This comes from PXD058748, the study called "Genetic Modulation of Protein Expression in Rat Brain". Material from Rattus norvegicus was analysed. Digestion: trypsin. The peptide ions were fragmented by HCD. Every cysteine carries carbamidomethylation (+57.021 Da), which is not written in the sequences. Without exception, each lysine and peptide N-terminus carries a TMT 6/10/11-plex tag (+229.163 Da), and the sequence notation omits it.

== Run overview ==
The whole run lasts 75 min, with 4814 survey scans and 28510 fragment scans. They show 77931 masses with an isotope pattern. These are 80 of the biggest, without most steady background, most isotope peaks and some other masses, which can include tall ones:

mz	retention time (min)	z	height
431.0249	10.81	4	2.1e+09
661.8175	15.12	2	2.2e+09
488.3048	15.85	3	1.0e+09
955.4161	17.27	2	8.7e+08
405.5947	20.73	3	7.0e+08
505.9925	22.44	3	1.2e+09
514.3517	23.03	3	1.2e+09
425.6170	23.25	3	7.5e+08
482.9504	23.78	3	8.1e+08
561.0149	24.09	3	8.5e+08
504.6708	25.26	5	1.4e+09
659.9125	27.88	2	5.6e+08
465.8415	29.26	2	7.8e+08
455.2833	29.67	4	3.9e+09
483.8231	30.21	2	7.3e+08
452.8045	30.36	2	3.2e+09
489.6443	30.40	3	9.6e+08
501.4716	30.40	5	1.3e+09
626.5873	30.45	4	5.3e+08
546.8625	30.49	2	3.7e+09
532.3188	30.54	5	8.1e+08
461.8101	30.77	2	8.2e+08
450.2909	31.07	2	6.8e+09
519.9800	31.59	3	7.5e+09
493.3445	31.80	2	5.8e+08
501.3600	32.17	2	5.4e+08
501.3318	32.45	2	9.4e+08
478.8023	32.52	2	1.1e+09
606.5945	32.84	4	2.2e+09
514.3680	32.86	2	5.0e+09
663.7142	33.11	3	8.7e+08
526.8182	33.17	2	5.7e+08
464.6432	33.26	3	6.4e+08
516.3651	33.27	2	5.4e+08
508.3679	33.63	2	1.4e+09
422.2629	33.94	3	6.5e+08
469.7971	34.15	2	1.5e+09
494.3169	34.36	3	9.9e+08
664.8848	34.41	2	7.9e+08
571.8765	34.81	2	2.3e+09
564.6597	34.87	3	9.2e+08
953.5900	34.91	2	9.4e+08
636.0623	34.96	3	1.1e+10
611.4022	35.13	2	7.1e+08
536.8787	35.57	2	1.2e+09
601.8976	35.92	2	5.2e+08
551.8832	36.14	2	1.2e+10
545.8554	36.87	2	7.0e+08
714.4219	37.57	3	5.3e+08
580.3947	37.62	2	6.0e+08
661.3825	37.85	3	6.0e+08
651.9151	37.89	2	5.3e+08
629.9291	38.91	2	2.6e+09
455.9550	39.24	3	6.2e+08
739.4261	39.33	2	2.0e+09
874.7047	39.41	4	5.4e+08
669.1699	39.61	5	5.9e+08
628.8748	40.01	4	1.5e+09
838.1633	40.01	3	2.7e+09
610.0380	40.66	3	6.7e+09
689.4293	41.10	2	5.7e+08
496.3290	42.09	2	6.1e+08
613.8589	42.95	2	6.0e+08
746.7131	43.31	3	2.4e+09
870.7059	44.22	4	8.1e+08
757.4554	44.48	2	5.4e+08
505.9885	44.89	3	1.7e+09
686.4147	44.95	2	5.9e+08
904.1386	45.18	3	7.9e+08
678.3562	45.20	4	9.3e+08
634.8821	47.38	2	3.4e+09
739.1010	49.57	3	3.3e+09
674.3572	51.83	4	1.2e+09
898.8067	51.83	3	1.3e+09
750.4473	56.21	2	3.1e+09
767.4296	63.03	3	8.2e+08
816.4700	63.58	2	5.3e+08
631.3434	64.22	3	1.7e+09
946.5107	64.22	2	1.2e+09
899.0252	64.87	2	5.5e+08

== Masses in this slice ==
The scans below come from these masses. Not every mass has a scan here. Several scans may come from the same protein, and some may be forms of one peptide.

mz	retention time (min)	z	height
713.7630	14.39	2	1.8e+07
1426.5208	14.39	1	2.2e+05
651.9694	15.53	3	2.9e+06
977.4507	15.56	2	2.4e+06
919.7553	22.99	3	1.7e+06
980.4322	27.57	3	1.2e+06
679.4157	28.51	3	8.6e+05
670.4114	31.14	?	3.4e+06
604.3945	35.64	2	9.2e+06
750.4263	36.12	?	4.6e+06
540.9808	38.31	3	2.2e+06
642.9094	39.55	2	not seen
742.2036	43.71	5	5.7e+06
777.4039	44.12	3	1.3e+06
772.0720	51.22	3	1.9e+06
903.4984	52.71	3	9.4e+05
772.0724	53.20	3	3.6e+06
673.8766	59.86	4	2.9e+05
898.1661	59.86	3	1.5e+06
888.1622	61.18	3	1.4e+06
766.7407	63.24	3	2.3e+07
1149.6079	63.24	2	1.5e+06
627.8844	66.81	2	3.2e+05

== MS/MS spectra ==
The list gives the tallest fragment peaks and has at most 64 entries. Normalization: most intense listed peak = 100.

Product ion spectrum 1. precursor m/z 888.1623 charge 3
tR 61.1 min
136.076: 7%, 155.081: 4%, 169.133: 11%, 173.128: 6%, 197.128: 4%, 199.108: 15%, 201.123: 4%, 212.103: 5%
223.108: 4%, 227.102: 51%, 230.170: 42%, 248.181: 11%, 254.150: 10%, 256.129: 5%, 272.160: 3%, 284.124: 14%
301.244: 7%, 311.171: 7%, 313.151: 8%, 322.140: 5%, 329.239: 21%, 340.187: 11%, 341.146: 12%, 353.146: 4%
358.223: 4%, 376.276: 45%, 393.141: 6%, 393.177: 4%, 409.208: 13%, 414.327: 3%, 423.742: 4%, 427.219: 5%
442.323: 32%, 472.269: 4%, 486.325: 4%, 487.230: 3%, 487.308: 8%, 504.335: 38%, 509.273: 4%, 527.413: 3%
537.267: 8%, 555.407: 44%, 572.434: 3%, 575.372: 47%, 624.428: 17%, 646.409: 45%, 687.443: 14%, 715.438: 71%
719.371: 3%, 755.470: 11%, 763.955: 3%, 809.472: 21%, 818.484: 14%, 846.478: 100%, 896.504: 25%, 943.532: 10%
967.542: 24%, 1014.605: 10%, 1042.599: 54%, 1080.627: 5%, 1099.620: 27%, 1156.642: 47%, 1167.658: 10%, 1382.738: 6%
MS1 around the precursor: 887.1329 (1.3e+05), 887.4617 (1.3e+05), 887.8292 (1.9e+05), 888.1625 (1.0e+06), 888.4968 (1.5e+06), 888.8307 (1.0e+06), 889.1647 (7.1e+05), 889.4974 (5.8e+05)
Annotated peaks: 136.08: imm. Y; 155.08: internal GP; 169.13: internal PV-CO; 173.13: internal LS-CO; 197.13: internal PV; 199.11: internal PE-CO; 201.12: internal LS; 212.10: internal GGP; 227.10: internal PE; 230.17: intact tag; 254.15: internal PVG; 272.16: internal SLA; 284.12: internal GPE; 301.24: a1; 311.17: internal PVGG; 322.14: internal ASY; 329.24: b1; 340.19: internal PEL; 341.15: internal GGPE; 376.28: y1; 393.18: internal ASYA; 414.33: a2; 427.22: internal PELS; 442.32: b2; 486.33: y2-H2O; 487.31: y2-NH3; 504.34: y2; 527.41: a3; 537.27: internal PVGGPE; 555.41: b3; 575.37: y3; 646.41: y4; 687.44: a4; 715.44: b4; 809.47: y5; 818.48: a5; 846.48: b5; 896.50: y6; 943.53: b6; 967.54: y7; 1014.61: a7; 1042.60: b7; 1080.63: y8; 1099.62: b8; 1156.64: b9; 1167.66: y9; 1382.74: b11
Ranking: {"VLICMPVGGPELSLASYAAQK": "near certain, 99%"}

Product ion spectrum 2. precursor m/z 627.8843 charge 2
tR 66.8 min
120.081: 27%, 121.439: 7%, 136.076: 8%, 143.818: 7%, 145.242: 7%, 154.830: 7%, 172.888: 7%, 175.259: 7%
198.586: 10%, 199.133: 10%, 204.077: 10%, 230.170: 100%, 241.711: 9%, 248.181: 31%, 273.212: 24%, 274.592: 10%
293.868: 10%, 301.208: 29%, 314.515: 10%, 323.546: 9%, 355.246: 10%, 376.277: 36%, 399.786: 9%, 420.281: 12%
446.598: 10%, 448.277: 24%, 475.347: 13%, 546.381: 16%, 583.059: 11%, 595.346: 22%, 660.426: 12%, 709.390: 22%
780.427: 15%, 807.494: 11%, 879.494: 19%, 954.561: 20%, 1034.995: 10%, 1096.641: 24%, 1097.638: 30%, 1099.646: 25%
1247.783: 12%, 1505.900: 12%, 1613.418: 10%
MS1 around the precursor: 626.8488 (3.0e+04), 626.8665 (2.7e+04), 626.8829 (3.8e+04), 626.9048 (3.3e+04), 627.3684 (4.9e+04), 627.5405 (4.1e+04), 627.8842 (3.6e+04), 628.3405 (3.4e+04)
Annotated peaks: 120.08: imm. F; 230.17: intact tag; 273.21: a1; 301.21: b1; 376.28: y1; 420.28: a2; 448.28: b2; 475.35: y2; 546.38: y3; 595.35: b3; 660.43: y4; 709.39: b4; 780.43: b5; 807.49: y5; 879.49: b6; 954.56: y6
Ranking: {"AFFNAVK": "near certain, 99%"}

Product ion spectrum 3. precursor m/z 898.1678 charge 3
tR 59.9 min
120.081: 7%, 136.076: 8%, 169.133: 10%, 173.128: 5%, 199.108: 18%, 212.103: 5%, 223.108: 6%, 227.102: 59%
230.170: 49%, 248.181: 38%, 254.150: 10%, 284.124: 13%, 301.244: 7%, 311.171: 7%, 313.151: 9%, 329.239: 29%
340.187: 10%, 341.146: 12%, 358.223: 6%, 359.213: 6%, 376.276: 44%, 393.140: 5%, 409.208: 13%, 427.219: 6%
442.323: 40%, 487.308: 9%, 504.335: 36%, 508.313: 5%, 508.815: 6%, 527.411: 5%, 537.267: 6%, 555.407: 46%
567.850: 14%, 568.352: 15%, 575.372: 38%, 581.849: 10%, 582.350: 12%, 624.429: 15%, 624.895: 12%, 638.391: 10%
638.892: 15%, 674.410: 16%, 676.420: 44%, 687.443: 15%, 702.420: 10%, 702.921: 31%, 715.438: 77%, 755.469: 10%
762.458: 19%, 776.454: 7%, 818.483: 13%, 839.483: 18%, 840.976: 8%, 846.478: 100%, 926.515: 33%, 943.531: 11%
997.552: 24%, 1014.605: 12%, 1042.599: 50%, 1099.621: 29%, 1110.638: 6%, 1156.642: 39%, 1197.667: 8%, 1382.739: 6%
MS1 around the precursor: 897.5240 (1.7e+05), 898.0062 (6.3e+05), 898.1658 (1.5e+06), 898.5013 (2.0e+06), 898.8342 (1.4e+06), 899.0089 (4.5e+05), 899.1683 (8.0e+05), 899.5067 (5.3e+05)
Annotated peaks: 136.08: imm. Y; 199.11: internal PE-CO; 212.10: internal GGP; 227.10: internal PE; 230.17: intact tag; 254.15: internal PVG; 284.12: internal GPE; 301.24: a1; 311.17: internal PVGG; 329.24: b1; 340.19: internal PEL; 341.15: internal GGPE; 376.28: y1; 427.22: internal PELS; 442.32: b2; 487.31: y2-NH3; 504.34: y2; 527.41: a3; 537.27: internal PVGGPE; 555.41: b3; 575.37: y3; 676.42: y4; 687.44: a4; 715.44: b4; 818.48: a5; 839.48: y5; 846.48: b5; 926.52: y6; 943.53: b6; 997.55: y7; 1014.61: a7; 1042.60: b7; 1099.62: b8; 1110.64: y8; 1156.64: b9; 1197.67: y9; 1382.74: b11
Ranking: {"VLICMPVGGPELSLASYTAQK": "near certain, 99%"}

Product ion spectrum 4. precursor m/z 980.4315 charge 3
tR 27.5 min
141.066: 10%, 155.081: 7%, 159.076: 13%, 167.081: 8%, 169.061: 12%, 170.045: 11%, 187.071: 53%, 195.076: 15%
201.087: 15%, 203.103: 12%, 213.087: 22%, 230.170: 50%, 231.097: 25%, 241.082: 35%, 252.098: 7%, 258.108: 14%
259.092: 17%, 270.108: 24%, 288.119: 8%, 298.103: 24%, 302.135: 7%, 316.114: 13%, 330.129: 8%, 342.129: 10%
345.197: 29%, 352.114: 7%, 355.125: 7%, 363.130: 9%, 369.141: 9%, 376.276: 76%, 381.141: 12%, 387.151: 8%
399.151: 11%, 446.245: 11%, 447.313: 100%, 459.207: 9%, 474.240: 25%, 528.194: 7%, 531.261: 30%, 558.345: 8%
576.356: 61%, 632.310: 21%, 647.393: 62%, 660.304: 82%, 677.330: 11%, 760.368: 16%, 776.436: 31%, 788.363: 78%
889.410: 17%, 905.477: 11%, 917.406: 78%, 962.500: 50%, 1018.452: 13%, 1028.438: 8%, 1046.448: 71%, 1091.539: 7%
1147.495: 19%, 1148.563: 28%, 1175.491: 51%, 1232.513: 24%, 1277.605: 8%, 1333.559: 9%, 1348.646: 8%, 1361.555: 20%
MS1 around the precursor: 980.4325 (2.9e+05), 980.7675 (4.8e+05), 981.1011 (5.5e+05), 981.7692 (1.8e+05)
Annotated peaks: 159.08: internal EG-CO; 169.06: internal EG-H2O; 187.07: internal EG; 201.09: internal EA; 203.10: internal ET-CO; 213.09: internal ET-H2O; 230.17: intact tag; 231.10: internal ET; 241.08: internal EE-H2O; 258.11: internal EQ; 259.09: internal EE; 270.11: internal GET-H2O; 288.12: internal GET; 298.10: internal EGE-H2O; 302.14: internal TEA; 316.11: internal EGE; 330.13: internal EAE; 345.20: b1; 369.14: internal EQE-H2O; 376.28: y1; 387.15: internal EQE; 446.25: a2; 447.31: y2; 474.24: b2; 531.26: b3; 558.35: y3-H2O; 576.36: y3; 632.31: a4; 647.39: y4; 660.30: b4; 760.37: a5; 776.44: y5; 788.36: b5; 889.41: a6; 905.48: y6; 917.41: b6; 962.50: y7; 1018.45: a7; 1028.44: b7-H2O; 1046.45: b7; 1091.54: y8; 1147.50: a8; 1148.56: y9; 1175.49: b8; 1232.51: b9; 1277.61: y10; 1333.56: a10; 1348.65: y11; 1361.56: b10
Ranking: {"DEGEQEEEGETEAEGEGEEAEAK": "near certain, 99%"}

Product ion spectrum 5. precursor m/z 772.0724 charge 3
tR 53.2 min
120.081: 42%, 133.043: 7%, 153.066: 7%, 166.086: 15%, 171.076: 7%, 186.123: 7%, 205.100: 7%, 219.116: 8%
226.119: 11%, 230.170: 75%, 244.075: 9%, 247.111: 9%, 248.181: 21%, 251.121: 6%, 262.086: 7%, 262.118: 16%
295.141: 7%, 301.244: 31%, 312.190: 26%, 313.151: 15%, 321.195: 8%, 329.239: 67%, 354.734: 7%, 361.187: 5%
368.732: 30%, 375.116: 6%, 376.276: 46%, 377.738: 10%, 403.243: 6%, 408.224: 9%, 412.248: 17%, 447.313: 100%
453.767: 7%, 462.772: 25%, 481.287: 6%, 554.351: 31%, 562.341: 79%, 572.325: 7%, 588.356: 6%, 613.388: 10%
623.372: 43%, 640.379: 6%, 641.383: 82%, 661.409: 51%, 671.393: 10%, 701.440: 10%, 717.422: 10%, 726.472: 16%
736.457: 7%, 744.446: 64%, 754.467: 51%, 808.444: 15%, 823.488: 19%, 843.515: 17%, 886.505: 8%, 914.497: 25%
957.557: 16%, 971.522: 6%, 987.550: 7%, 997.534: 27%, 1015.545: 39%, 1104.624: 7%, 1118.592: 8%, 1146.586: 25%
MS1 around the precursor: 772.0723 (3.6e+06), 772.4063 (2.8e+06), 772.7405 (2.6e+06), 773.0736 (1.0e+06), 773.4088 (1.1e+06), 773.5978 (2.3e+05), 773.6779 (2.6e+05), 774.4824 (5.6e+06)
Annotated peaks: 120.08: imm. F; 133.04: imm. C(cam); 219.12: internal VM[Oxidation]-CO; 226.12: internal PQ; 230.17: intact tag; 244.08: internal CT-H2O; 247.11: internal VM[Oxidation]; 262.09: internal CT; 262.12: internal FN; 295.14: internal PQS-H2O; 301.24: a1; 313.15: internal PQS; 329.24: b1; 361.19: internal FNV; 376.28: y1; 447.31: y2; 554.35: b3; 562.34: y3; 613.39: a4; 623.37: b4-H2O; 641.38: b4; 661.41: y4; 726.47: a5; 736.46: b5-H2O; 744.45: y5-CH4SO; 754.47: b5; 808.44: y5; 843.52: y6-CH4SO; 886.51: a6; 914.50: b6; 957.56: y7-CH4SO; 987.55: a7; 997.53: b7-H2O; 1015.55: b7; 1104.62: y8-CH4SO; 1118.59: a8; 1146.59: b8
Ranking: {"VPQSICTMFNVM[Oxidation]VDAK": "near certain, 99%"}

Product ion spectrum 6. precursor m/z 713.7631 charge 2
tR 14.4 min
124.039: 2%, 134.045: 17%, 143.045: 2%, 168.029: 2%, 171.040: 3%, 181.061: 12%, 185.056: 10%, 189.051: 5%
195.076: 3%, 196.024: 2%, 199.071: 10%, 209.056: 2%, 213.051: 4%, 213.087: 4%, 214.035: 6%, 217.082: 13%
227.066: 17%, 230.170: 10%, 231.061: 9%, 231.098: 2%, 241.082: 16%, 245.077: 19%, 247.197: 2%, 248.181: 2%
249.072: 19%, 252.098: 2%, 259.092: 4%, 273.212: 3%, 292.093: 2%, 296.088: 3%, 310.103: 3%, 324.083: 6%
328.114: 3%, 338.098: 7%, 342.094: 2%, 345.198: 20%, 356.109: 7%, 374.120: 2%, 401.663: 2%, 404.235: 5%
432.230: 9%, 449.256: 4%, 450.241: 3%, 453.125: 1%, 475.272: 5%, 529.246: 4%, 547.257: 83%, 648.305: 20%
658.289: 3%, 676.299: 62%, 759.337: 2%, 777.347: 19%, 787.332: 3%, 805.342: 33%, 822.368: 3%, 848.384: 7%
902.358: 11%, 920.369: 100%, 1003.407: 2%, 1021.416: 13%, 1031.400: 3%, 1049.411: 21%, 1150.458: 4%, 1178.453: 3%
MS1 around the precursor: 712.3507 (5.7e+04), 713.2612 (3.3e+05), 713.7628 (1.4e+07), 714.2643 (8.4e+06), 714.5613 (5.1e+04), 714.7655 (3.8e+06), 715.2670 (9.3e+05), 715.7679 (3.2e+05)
Annotated peaks: 134.05: y1; 217.08: internal DE-CO; 227.07: internal DE-H2O; 230.17: intact tag; 231.06: y2-H2O; 231.10: internal EE-CO; 241.08: internal EE-H2O; 245.08: internal DE; 249.07: y2; 259.09: internal EE; 345.20: b1; 356.11: internal DEE-H2O; 374.12: internal DEE; 404.24: a2; 432.23: b2; 529.25: b3-H2O; 547.26: b3; 648.31: a4; 658.29: b4-H2O; 676.30: b4; 777.35: a5; 787.33: b5-H2O; 805.34: b5; 902.36: b6-H2O; 920.37: b6; 1021.42: a7; 1031.40: b7-H2O; 1049.41: b7; 1150.46: a8; 1178.45: b8
Ranking: {"DSDEEDEEDD": "near certain, 99%"}

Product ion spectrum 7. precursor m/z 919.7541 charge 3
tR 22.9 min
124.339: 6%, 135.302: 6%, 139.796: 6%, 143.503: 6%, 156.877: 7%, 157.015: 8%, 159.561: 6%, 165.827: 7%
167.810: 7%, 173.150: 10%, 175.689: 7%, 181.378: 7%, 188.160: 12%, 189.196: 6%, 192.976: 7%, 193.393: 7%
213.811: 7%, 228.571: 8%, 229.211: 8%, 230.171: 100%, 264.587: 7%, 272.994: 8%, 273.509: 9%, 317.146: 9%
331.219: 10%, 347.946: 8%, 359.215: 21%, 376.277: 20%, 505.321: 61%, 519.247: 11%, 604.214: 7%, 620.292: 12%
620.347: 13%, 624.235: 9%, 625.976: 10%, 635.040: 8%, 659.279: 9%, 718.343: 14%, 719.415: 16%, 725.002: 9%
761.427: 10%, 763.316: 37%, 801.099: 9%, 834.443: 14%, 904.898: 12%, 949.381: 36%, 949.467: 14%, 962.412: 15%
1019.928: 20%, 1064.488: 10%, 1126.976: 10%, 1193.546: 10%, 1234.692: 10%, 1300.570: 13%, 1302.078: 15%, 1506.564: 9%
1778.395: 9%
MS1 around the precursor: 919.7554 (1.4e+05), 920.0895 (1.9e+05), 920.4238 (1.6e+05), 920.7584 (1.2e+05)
Annotated peaks: 230.17: intact tag; 331.22: a1; 359.22: b1; 376.28: y1; 505.32: y2; 519.25: b2; 620.29: a3; 620.35: y3; 718.34: b8 2+; 719.42: y4; 763.32: b4; 834.44: y5; 904.90: b11 2+; 949.38: b6; 949.47: y6; 962.41: b12 2+; 1019.93: b13 2+; 1126.98: b15 2+; 1193.55: y8
Ranking: {"ECEDADEKEEDDDVDEK": "near certain, 99%"}

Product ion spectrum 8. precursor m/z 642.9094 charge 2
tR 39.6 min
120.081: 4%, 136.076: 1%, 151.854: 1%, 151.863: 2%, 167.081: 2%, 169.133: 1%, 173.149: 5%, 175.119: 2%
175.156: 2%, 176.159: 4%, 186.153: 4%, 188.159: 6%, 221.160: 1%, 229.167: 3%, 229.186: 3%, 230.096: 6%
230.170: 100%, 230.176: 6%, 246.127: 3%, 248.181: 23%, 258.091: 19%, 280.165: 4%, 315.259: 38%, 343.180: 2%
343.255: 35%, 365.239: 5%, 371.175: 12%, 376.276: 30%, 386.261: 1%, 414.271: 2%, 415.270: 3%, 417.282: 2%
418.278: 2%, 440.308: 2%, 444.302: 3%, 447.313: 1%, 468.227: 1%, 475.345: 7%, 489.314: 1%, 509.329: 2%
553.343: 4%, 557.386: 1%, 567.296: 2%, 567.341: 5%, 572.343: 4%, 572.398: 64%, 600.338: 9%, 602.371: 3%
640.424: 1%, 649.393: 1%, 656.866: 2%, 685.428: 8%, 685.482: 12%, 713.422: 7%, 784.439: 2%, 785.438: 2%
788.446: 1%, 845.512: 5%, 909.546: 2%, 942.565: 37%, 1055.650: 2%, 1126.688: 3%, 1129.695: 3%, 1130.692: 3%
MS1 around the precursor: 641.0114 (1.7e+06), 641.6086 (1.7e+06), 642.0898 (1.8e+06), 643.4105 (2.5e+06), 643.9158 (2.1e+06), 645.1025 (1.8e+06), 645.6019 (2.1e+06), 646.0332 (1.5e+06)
Annotated peaks: 230.10: internal PC-CO; 230.17: intact tag; 258.09: internal PC; 315.26: a1; 343.26: b1; 371.18: internal PCL; 376.28: y1; 440.31: b2; 468.23: internal PCLP; 475.35: y2; 567.30: internal PCLPV; 572.34: a3; 572.40: y3; 600.34: b3; 685.43: a4; 685.48: y4; 713.42: b4; 845.51: y5; 909.55: b6; 942.57: y6
Ranking: {"LPCLPVK": "near certain, 99%"}

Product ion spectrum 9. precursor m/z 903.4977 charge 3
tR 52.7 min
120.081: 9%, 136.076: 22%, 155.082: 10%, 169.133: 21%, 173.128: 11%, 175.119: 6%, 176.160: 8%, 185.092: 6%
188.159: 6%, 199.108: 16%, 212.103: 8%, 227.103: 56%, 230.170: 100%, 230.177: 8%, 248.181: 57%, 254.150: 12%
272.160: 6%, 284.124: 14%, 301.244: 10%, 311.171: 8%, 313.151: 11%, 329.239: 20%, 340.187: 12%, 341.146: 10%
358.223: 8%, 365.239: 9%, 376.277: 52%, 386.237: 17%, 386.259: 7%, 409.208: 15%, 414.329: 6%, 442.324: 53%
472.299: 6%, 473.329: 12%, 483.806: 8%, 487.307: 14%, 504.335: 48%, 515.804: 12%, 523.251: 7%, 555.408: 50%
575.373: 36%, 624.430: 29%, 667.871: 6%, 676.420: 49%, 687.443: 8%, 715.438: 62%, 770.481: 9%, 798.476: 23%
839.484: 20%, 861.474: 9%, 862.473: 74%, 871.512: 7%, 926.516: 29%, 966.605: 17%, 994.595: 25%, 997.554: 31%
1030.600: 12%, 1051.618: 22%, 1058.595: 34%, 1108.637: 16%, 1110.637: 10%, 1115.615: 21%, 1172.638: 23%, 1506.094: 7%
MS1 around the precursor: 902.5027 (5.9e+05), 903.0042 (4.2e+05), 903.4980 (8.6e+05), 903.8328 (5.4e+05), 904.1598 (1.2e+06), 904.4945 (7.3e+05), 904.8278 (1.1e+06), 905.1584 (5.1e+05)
Against scan 3, the neutral mass is about 15.99 Da heavier. The peaks in common include scan 3's y1, y2, y3, y4, y5, y6, y7 and y8. Shifted by that mass: that scan's b5 to 862.47, b7 to 1058.60, b8 to 1115.62, b9 to 1172.64.
Annotated peaks: 136.08: imm. Y; 155.08: internal GP; 199.11: internal PE-CO; 212.10: internal GGP; 227.10: internal PE; 230.17: intact tag; 254.15: internal PVG; 272.16: internal SLA; 284.12: internal GPE; 301.24: a1; 311.17: internal PVGG; 329.24: b1; 340.19: internal PEL; 341.15: internal GGPE; 376.28: y1; 414.33: a2; 442.32: b2; 487.31: y2-NH3; 504.34: y2; 555.41: b3; 575.37: y3; 676.42: y4; 687.44: a4; 715.44: b4; 798.48: b5-CH4SO; 839.48: y5; 862.47: b5; 926.52: y6; 994.60: b7-CH4SO; 997.55: y7; 1030.60: a7; 1051.62: b8-CH4SO; 1058.60: b7; 1108.64: b9-CH4SO; 1110.64: y8; 1115.62: b8; 1172.64: b9
Ranking: {"VLICM[Oxidation]PVGGPELSLASYTAQK": "near certain, 99%"}

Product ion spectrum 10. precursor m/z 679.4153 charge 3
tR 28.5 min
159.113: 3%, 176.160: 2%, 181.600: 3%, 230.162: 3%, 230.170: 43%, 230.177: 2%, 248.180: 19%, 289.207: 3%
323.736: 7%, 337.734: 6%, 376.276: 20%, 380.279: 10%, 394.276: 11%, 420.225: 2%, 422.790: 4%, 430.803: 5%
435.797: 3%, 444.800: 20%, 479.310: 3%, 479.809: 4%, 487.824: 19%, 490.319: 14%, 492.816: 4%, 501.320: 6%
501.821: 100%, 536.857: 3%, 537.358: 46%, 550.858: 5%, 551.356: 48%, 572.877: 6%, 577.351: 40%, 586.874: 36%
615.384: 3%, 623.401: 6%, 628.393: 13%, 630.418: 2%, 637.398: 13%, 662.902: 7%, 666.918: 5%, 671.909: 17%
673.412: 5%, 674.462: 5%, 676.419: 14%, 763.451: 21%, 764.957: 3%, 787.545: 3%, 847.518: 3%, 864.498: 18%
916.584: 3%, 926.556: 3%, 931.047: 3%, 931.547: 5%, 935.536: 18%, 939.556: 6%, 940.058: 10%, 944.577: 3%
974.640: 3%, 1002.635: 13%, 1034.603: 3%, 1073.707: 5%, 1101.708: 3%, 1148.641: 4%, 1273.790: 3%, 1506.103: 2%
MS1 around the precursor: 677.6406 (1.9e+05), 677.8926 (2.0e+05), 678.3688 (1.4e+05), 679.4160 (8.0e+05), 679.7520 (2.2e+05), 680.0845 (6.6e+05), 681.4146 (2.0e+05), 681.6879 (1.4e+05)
Annotated peaks: 230.17: intact tag; 289.21: a1; 337.73: b2 2+; 376.28: y1; 394.28: b3 2+; 435.80: b4-H2O 2+; 444.80: b4 2+; 490.32: y2; 492.82: b5-H2O 2+; 501.82: b5 2+; 551.36: b6 2+; 577.35: y3; 586.87: b7 2+; 628.39: b8-H2O 2+; 637.40: b8 2+; 671.91: b9-H2O 2+; 673.41: prec-H2O 3+; 674.46: b2; 676.42: y4; 763.45: y5; 764.96: b11-H2O 2+; 787.55: b3; 864.50: y6; 935.54: y7; 974.64: a5; 1002.64: b5; 1034.60: y8; 1073.71: a6; 1101.71: b6; 1148.64: y9; 1273.79: b8
Ranking: {"SKLTNVATSVSNK": "near certain, 99%"}

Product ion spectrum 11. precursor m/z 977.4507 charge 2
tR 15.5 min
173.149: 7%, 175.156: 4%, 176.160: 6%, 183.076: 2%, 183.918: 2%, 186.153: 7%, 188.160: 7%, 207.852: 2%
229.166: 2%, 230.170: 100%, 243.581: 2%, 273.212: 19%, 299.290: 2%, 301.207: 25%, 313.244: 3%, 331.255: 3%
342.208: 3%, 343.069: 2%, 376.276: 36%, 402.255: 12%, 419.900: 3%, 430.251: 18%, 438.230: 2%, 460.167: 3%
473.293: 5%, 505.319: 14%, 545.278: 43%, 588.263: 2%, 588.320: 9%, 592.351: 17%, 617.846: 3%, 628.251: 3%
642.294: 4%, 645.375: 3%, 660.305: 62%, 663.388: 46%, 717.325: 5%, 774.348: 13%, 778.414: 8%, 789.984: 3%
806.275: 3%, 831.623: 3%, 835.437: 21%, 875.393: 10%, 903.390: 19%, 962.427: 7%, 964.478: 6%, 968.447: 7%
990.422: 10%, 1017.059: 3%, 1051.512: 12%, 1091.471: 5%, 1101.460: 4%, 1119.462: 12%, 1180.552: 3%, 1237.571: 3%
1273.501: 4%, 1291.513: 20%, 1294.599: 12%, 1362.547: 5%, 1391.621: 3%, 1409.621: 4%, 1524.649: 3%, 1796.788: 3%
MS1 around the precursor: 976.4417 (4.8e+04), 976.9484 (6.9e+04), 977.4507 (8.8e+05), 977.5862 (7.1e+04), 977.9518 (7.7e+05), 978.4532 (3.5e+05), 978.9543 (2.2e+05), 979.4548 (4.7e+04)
Annotated peaks: 230.17: intact tag; 273.21: a1; 301.21: b1; 376.28: y1; 402.26: a2; 430.25: b2; 505.32: y2; 545.28: b3; 592.35: y3; 642.29: b4-H2O; 645.38: y4-H2O; 660.31: b4; 663.39: y4; 717.33: b5; 774.35: b6; 778.41: y5; 835.44: y6; 875.39: a7; 903.39: b7; 962.43: a8; 964.48: y7; 968.45: prec-H2O 2+; 990.42: b8; 1051.51: y8; 1091.47: a9; 1101.46: b9-H2O; 1119.46: b9; 1180.55: y9; 1237.57: y10; 1273.50: b11-H2O; 1291.51: b11; 1294.60: y11; 1362.55: b12; 1391.62: y12-H2O; 1409.62: y12; 1524.65: y13
Ranking: {"AEDDGGESEGDASEK": "near certain, 99%"}

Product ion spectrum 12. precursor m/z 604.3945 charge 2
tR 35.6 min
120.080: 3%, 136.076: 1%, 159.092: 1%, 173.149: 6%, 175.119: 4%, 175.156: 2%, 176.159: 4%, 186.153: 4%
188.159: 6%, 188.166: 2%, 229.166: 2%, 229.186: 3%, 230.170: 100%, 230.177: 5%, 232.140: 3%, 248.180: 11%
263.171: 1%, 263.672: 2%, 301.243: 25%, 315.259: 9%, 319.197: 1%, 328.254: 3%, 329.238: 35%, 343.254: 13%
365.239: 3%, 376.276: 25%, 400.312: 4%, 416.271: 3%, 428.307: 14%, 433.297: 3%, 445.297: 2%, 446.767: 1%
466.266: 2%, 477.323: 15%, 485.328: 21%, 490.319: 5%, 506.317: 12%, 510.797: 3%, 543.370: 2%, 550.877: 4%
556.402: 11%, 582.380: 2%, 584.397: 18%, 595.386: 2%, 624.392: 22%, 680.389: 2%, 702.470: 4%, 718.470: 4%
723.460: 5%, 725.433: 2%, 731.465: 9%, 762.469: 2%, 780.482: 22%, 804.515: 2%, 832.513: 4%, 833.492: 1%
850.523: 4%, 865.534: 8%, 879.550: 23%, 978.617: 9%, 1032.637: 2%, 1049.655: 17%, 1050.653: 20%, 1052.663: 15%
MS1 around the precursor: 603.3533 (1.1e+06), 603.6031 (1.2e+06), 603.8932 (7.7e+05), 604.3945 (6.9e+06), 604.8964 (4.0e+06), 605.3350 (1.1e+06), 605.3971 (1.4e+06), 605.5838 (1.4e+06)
Annotated peaks: 120.08: imm. F; 230.17: intact tag; 301.24: a1; 329.24: b1; 376.28: y1; 400.31: a2; 428.31: b2; 477.32: y2; 485.33: b3; 556.40: a4; 584.40: b4; 595.39: prec-H2O 2+; 624.39: y3; 723.46: y4; 731.47: b5; 762.47: y5-H2O; 780.48: y5; 804.52: a6; 832.51: b6; 879.55: y6
Ranking: {"VVGVFTK": "near certain, 99%"}

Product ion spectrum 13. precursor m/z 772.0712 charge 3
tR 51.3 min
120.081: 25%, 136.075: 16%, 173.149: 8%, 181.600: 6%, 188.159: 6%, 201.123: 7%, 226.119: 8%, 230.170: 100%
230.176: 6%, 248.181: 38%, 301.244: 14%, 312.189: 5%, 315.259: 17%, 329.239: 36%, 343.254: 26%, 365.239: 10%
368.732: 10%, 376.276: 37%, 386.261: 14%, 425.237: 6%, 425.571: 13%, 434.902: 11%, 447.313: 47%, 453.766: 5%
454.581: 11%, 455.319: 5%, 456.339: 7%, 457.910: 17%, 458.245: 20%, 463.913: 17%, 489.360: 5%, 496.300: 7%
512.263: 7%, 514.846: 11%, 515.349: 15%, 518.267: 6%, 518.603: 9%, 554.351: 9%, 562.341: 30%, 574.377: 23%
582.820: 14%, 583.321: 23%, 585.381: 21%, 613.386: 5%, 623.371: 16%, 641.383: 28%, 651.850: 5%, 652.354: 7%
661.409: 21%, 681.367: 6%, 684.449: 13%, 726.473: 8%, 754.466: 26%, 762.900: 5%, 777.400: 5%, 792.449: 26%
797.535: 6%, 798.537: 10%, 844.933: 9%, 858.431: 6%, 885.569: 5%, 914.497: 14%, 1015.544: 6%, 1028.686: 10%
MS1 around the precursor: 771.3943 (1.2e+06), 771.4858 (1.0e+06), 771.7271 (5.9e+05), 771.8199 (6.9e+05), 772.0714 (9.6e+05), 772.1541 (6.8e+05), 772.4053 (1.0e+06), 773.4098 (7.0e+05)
Same precursor as scan 5, but 2 min earlier. A modification may sit on another residue here, which would move the fragments between the two sites. The peaks in common include scan 5's b4, b5, b6, b7, y1, y2, y3 and y4.
Annotated peaks: 120.08: imm. F; 230.17: intact tag; 301.24: a1; 329.24: b1; 376.28: y1; 447.31: y2; 554.35: b3; 562.34: y3; 613.39: a4; 623.37: b4-H2O; 641.38: b4; 661.41: y4; 726.47: a5; 754.47: b5; 792.45: y5; 914.50: b6; 1015.54: b7
Ranking: {"VPQSICTM[Oxidation]FNVMVDAK": "near certain, 98%"}
Probable second peptide in the scan: LLEVLSGETLPKPTK (3+), giving 456.34: b2; 574.38: y3; 585.38: b3; 684.45: b4; 797.54: b5; 1028.69: y5

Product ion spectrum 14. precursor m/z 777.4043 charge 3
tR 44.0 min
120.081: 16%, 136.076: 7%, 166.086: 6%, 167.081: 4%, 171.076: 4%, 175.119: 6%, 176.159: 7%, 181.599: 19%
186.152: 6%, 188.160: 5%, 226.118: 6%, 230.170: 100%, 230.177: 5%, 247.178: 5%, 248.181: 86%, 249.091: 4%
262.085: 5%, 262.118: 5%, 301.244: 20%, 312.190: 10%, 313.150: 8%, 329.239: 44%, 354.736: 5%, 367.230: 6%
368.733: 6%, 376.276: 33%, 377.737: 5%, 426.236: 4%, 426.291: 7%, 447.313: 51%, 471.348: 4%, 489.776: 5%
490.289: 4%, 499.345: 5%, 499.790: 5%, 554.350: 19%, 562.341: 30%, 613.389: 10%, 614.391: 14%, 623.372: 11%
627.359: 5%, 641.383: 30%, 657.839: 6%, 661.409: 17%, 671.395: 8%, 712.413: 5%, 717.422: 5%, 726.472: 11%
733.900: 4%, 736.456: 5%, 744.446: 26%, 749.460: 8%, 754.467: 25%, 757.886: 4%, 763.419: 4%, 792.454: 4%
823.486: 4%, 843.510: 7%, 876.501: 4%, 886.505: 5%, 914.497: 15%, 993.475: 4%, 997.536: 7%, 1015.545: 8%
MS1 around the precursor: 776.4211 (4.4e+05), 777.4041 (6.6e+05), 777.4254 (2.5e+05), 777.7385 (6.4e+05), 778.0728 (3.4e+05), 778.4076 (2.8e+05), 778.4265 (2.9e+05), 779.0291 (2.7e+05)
Compared with scan 5, the neutral mass is about 16.00 Da heavier. The peaks in common include scan 5's b4, b5, b6, b7, y1, y2, y3 and y4.
Annotated peaks: 120.08: imm. F; 226.12: internal PQ; 230.17: intact tag; 249.09: internal TM[Oxidation]; 262.09: internal CT; 262.12: internal FN; 301.24: a1; 313.15: internal PQS; 329.24: b1; 376.28: y1; 426.24: internal PQSI; 426.29: b2; 447.31: y2; 554.35: b3; 562.34: y3; 613.39: a4; 623.37: b4-H2O; 641.38: b4; 661.41: y4; 726.47: a5; 736.46: b5-H2O; 744.45: y5-CH4SO; 754.47: b5; 843.51: y6-CH4SO; 886.51: a6; 914.50: b6; 997.54: b7-H2O; 1015.55: b7
Ranking: {"VPQSICTM[Oxidation]FNVM[Oxidation]VDAK": "near certain, 99%"}

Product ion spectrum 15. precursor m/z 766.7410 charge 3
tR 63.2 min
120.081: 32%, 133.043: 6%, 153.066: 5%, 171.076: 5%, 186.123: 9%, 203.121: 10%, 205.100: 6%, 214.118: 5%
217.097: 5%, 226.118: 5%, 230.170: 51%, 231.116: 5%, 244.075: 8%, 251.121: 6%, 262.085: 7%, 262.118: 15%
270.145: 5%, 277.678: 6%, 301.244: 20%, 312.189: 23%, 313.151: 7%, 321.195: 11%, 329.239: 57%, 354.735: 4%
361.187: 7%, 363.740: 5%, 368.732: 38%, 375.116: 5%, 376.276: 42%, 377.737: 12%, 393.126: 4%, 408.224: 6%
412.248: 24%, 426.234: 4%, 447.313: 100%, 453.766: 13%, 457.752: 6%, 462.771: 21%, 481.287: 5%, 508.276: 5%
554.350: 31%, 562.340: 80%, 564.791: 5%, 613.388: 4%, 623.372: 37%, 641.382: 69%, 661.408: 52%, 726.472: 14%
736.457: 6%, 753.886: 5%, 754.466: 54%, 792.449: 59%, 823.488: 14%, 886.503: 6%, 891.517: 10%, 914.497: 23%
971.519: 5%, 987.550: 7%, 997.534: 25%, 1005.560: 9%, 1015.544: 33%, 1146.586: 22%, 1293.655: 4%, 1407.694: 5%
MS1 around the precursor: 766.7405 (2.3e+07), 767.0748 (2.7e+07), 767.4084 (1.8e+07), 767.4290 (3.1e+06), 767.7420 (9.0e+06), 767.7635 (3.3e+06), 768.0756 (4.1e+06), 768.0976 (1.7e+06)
Compared with scan 13, this peptide measures about 15.99 Da lighter. Shared peaks include scan 13's b5, b6, b7, y1, y2, y3, y4 and y5.
Annotated peaks: 120.08: imm. F; 133.04: imm. C(cam); 186.12: internal NV-CO; 203.12: internal VM-CO; 214.12: internal NV; 226.12: internal PQ; 230.17: intact tag; 231.12: internal VM; 244.08: internal CT-H2O; 262.09: internal CT; 262.12: internal FN; 301.24: a1; 313.15: internal PQS; 329.24: b1; 361.19: internal FNV; 375.12: internal CTM-H2O; 376.28: y1; 393.13: internal CTM; 426.23: internal PQSI; 447.31: y2; 554.35: b3; 562.34: y3; 613.39: a4; 623.37: b4-H2O; 641.38: b4; 661.41: y4; 726.47: a5; 736.46: b5-H2O; 754.47: b5; 792.45: y5; 886.50: a6; 891.52: y6; 914.50: b6; 987.55: y7-H2O; 997.53: b7-H2O; 1005.56: y7; 1015.54: b7; 1146.59: b8; 1293.66: b9; 1407.69: b10
Ranking: {"VPQSICTMFNVMVDAK": "near certain, 99%"}

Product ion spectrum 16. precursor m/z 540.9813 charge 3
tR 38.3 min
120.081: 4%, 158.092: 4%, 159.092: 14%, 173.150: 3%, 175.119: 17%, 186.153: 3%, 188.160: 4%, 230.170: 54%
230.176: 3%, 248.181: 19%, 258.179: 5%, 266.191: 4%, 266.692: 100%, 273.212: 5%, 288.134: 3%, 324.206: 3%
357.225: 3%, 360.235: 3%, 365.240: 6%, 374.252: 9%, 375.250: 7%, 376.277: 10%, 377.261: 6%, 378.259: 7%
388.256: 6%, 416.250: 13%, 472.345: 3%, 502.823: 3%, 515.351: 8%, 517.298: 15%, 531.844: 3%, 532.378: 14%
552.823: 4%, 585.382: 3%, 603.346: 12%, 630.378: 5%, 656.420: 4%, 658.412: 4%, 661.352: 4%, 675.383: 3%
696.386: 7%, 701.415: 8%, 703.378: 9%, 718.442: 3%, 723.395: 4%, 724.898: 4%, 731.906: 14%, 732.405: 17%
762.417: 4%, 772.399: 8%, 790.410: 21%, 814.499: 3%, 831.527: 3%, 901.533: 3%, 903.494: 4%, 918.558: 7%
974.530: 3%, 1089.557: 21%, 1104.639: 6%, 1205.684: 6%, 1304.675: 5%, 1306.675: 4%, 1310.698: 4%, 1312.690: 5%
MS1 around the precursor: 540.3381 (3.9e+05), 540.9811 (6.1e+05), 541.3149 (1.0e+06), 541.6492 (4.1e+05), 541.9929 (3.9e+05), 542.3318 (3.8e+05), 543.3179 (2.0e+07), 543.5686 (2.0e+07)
Annotated peaks: 158.09: y1-NH3; 159.09: imm. W; 175.12: y1; 230.17: intact tag; 258.18: y2-NH3 2+; 266.69: y2 2+; 288.13: internal TW; 324.21: y3 2+; 388.26: a1; 416.25: b1; 515.35: y2-NH3; 517.30: b2; 532.38: y2; 552.82: y7 2+; 603.35: y8 2+; 630.38: y3-NH3; 675.38: a3; 701.42: y4-NH3; 703.38: b3; 718.44: y4; 762.42: a4; 772.40: b4-H2O; 790.41: b4; 814.50: y5-NH3; 831.53: y5; 901.53: y6-NH3; 903.49: b5; 918.56: y6; 974.53: b6; 1089.56: b7; 1104.64: y7; 1205.68: y8
Ranking: {"WTWSIADKR": "near certain, 99%"}

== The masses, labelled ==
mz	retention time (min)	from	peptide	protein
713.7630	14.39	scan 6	DSDEEDEEDD	Cadps
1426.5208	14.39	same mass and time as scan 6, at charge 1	DSDEEDEEDD	Cadps
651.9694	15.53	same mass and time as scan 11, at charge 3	AEDDGGESEGDASEK	Htatsf1
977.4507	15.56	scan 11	AEDDGGESEGDASEK	Htatsf1
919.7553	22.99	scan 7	ECEDADEKEEDDDVDEK	Htatsf1
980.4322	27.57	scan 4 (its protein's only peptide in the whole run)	DEGEQEEEGETEAEGEGEEAEAK	Nefm (rests on one peptide)
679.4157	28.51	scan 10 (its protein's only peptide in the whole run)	SKLTNVATSVSNK	Slc32a1 (rests on one peptide)
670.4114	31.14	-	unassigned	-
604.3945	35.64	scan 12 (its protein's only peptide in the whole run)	VVGVFTK	Abcb1a (rests on one peptide)
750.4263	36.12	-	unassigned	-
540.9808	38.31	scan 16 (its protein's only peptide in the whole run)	WTWSIADKR	Elovl4 (rests on one peptide)
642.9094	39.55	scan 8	LPCLPVK	Phactr1
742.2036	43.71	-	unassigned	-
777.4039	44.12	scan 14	VPQSICTM[Oxidation]FNVM[Oxidation]VDAK	Cadps
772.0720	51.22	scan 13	VPQSICTM[Oxidation]FNVMVDAK	Cadps
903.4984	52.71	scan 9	VLICM[Oxidation]PVGGPELSLASYTAQK	a variant or close relative of Phactr1
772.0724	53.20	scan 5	VPQSICTMFNVM[Oxidation]VDAK	Cadps
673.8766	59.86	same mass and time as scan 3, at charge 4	VLICMPVGGPELSLASYTAQK	a variant or close relative of Phactr1
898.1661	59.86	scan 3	VLICMPVGGPELSLASYTAQK	a variant or close relative of Phactr1
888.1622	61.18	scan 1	VLICMPVGGPELSLASYAAQK	Phactr1
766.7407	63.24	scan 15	VPQSICTMFNVMVDAK	Cadps
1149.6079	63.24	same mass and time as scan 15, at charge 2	VPQSICTMFNVMVDAK	Cadps
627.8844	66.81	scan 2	AFFNAVK	Cadps

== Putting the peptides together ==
- Scans 1, 3, 8 and 9: 3 peptides of Phosphatase and actin regulator 1 (Phactr1, P62024) or of its close relatives.
- Scans 2, 5, 6, 13, 14 and 15: 3 peptides of Calcium-dependent secretion activator 1 (Cadps, Q62717). These scans cover residues 589-595, 1066-1081 and 1280-1289 of its 1289 residues.
- Scans 7 and 11: 2 peptides of 17S U2 SnRNP complex component HTATSF1 (Htatsf1, A6KSQ2). These scans cover residues 434-448 and 677-693 of its 776 residues.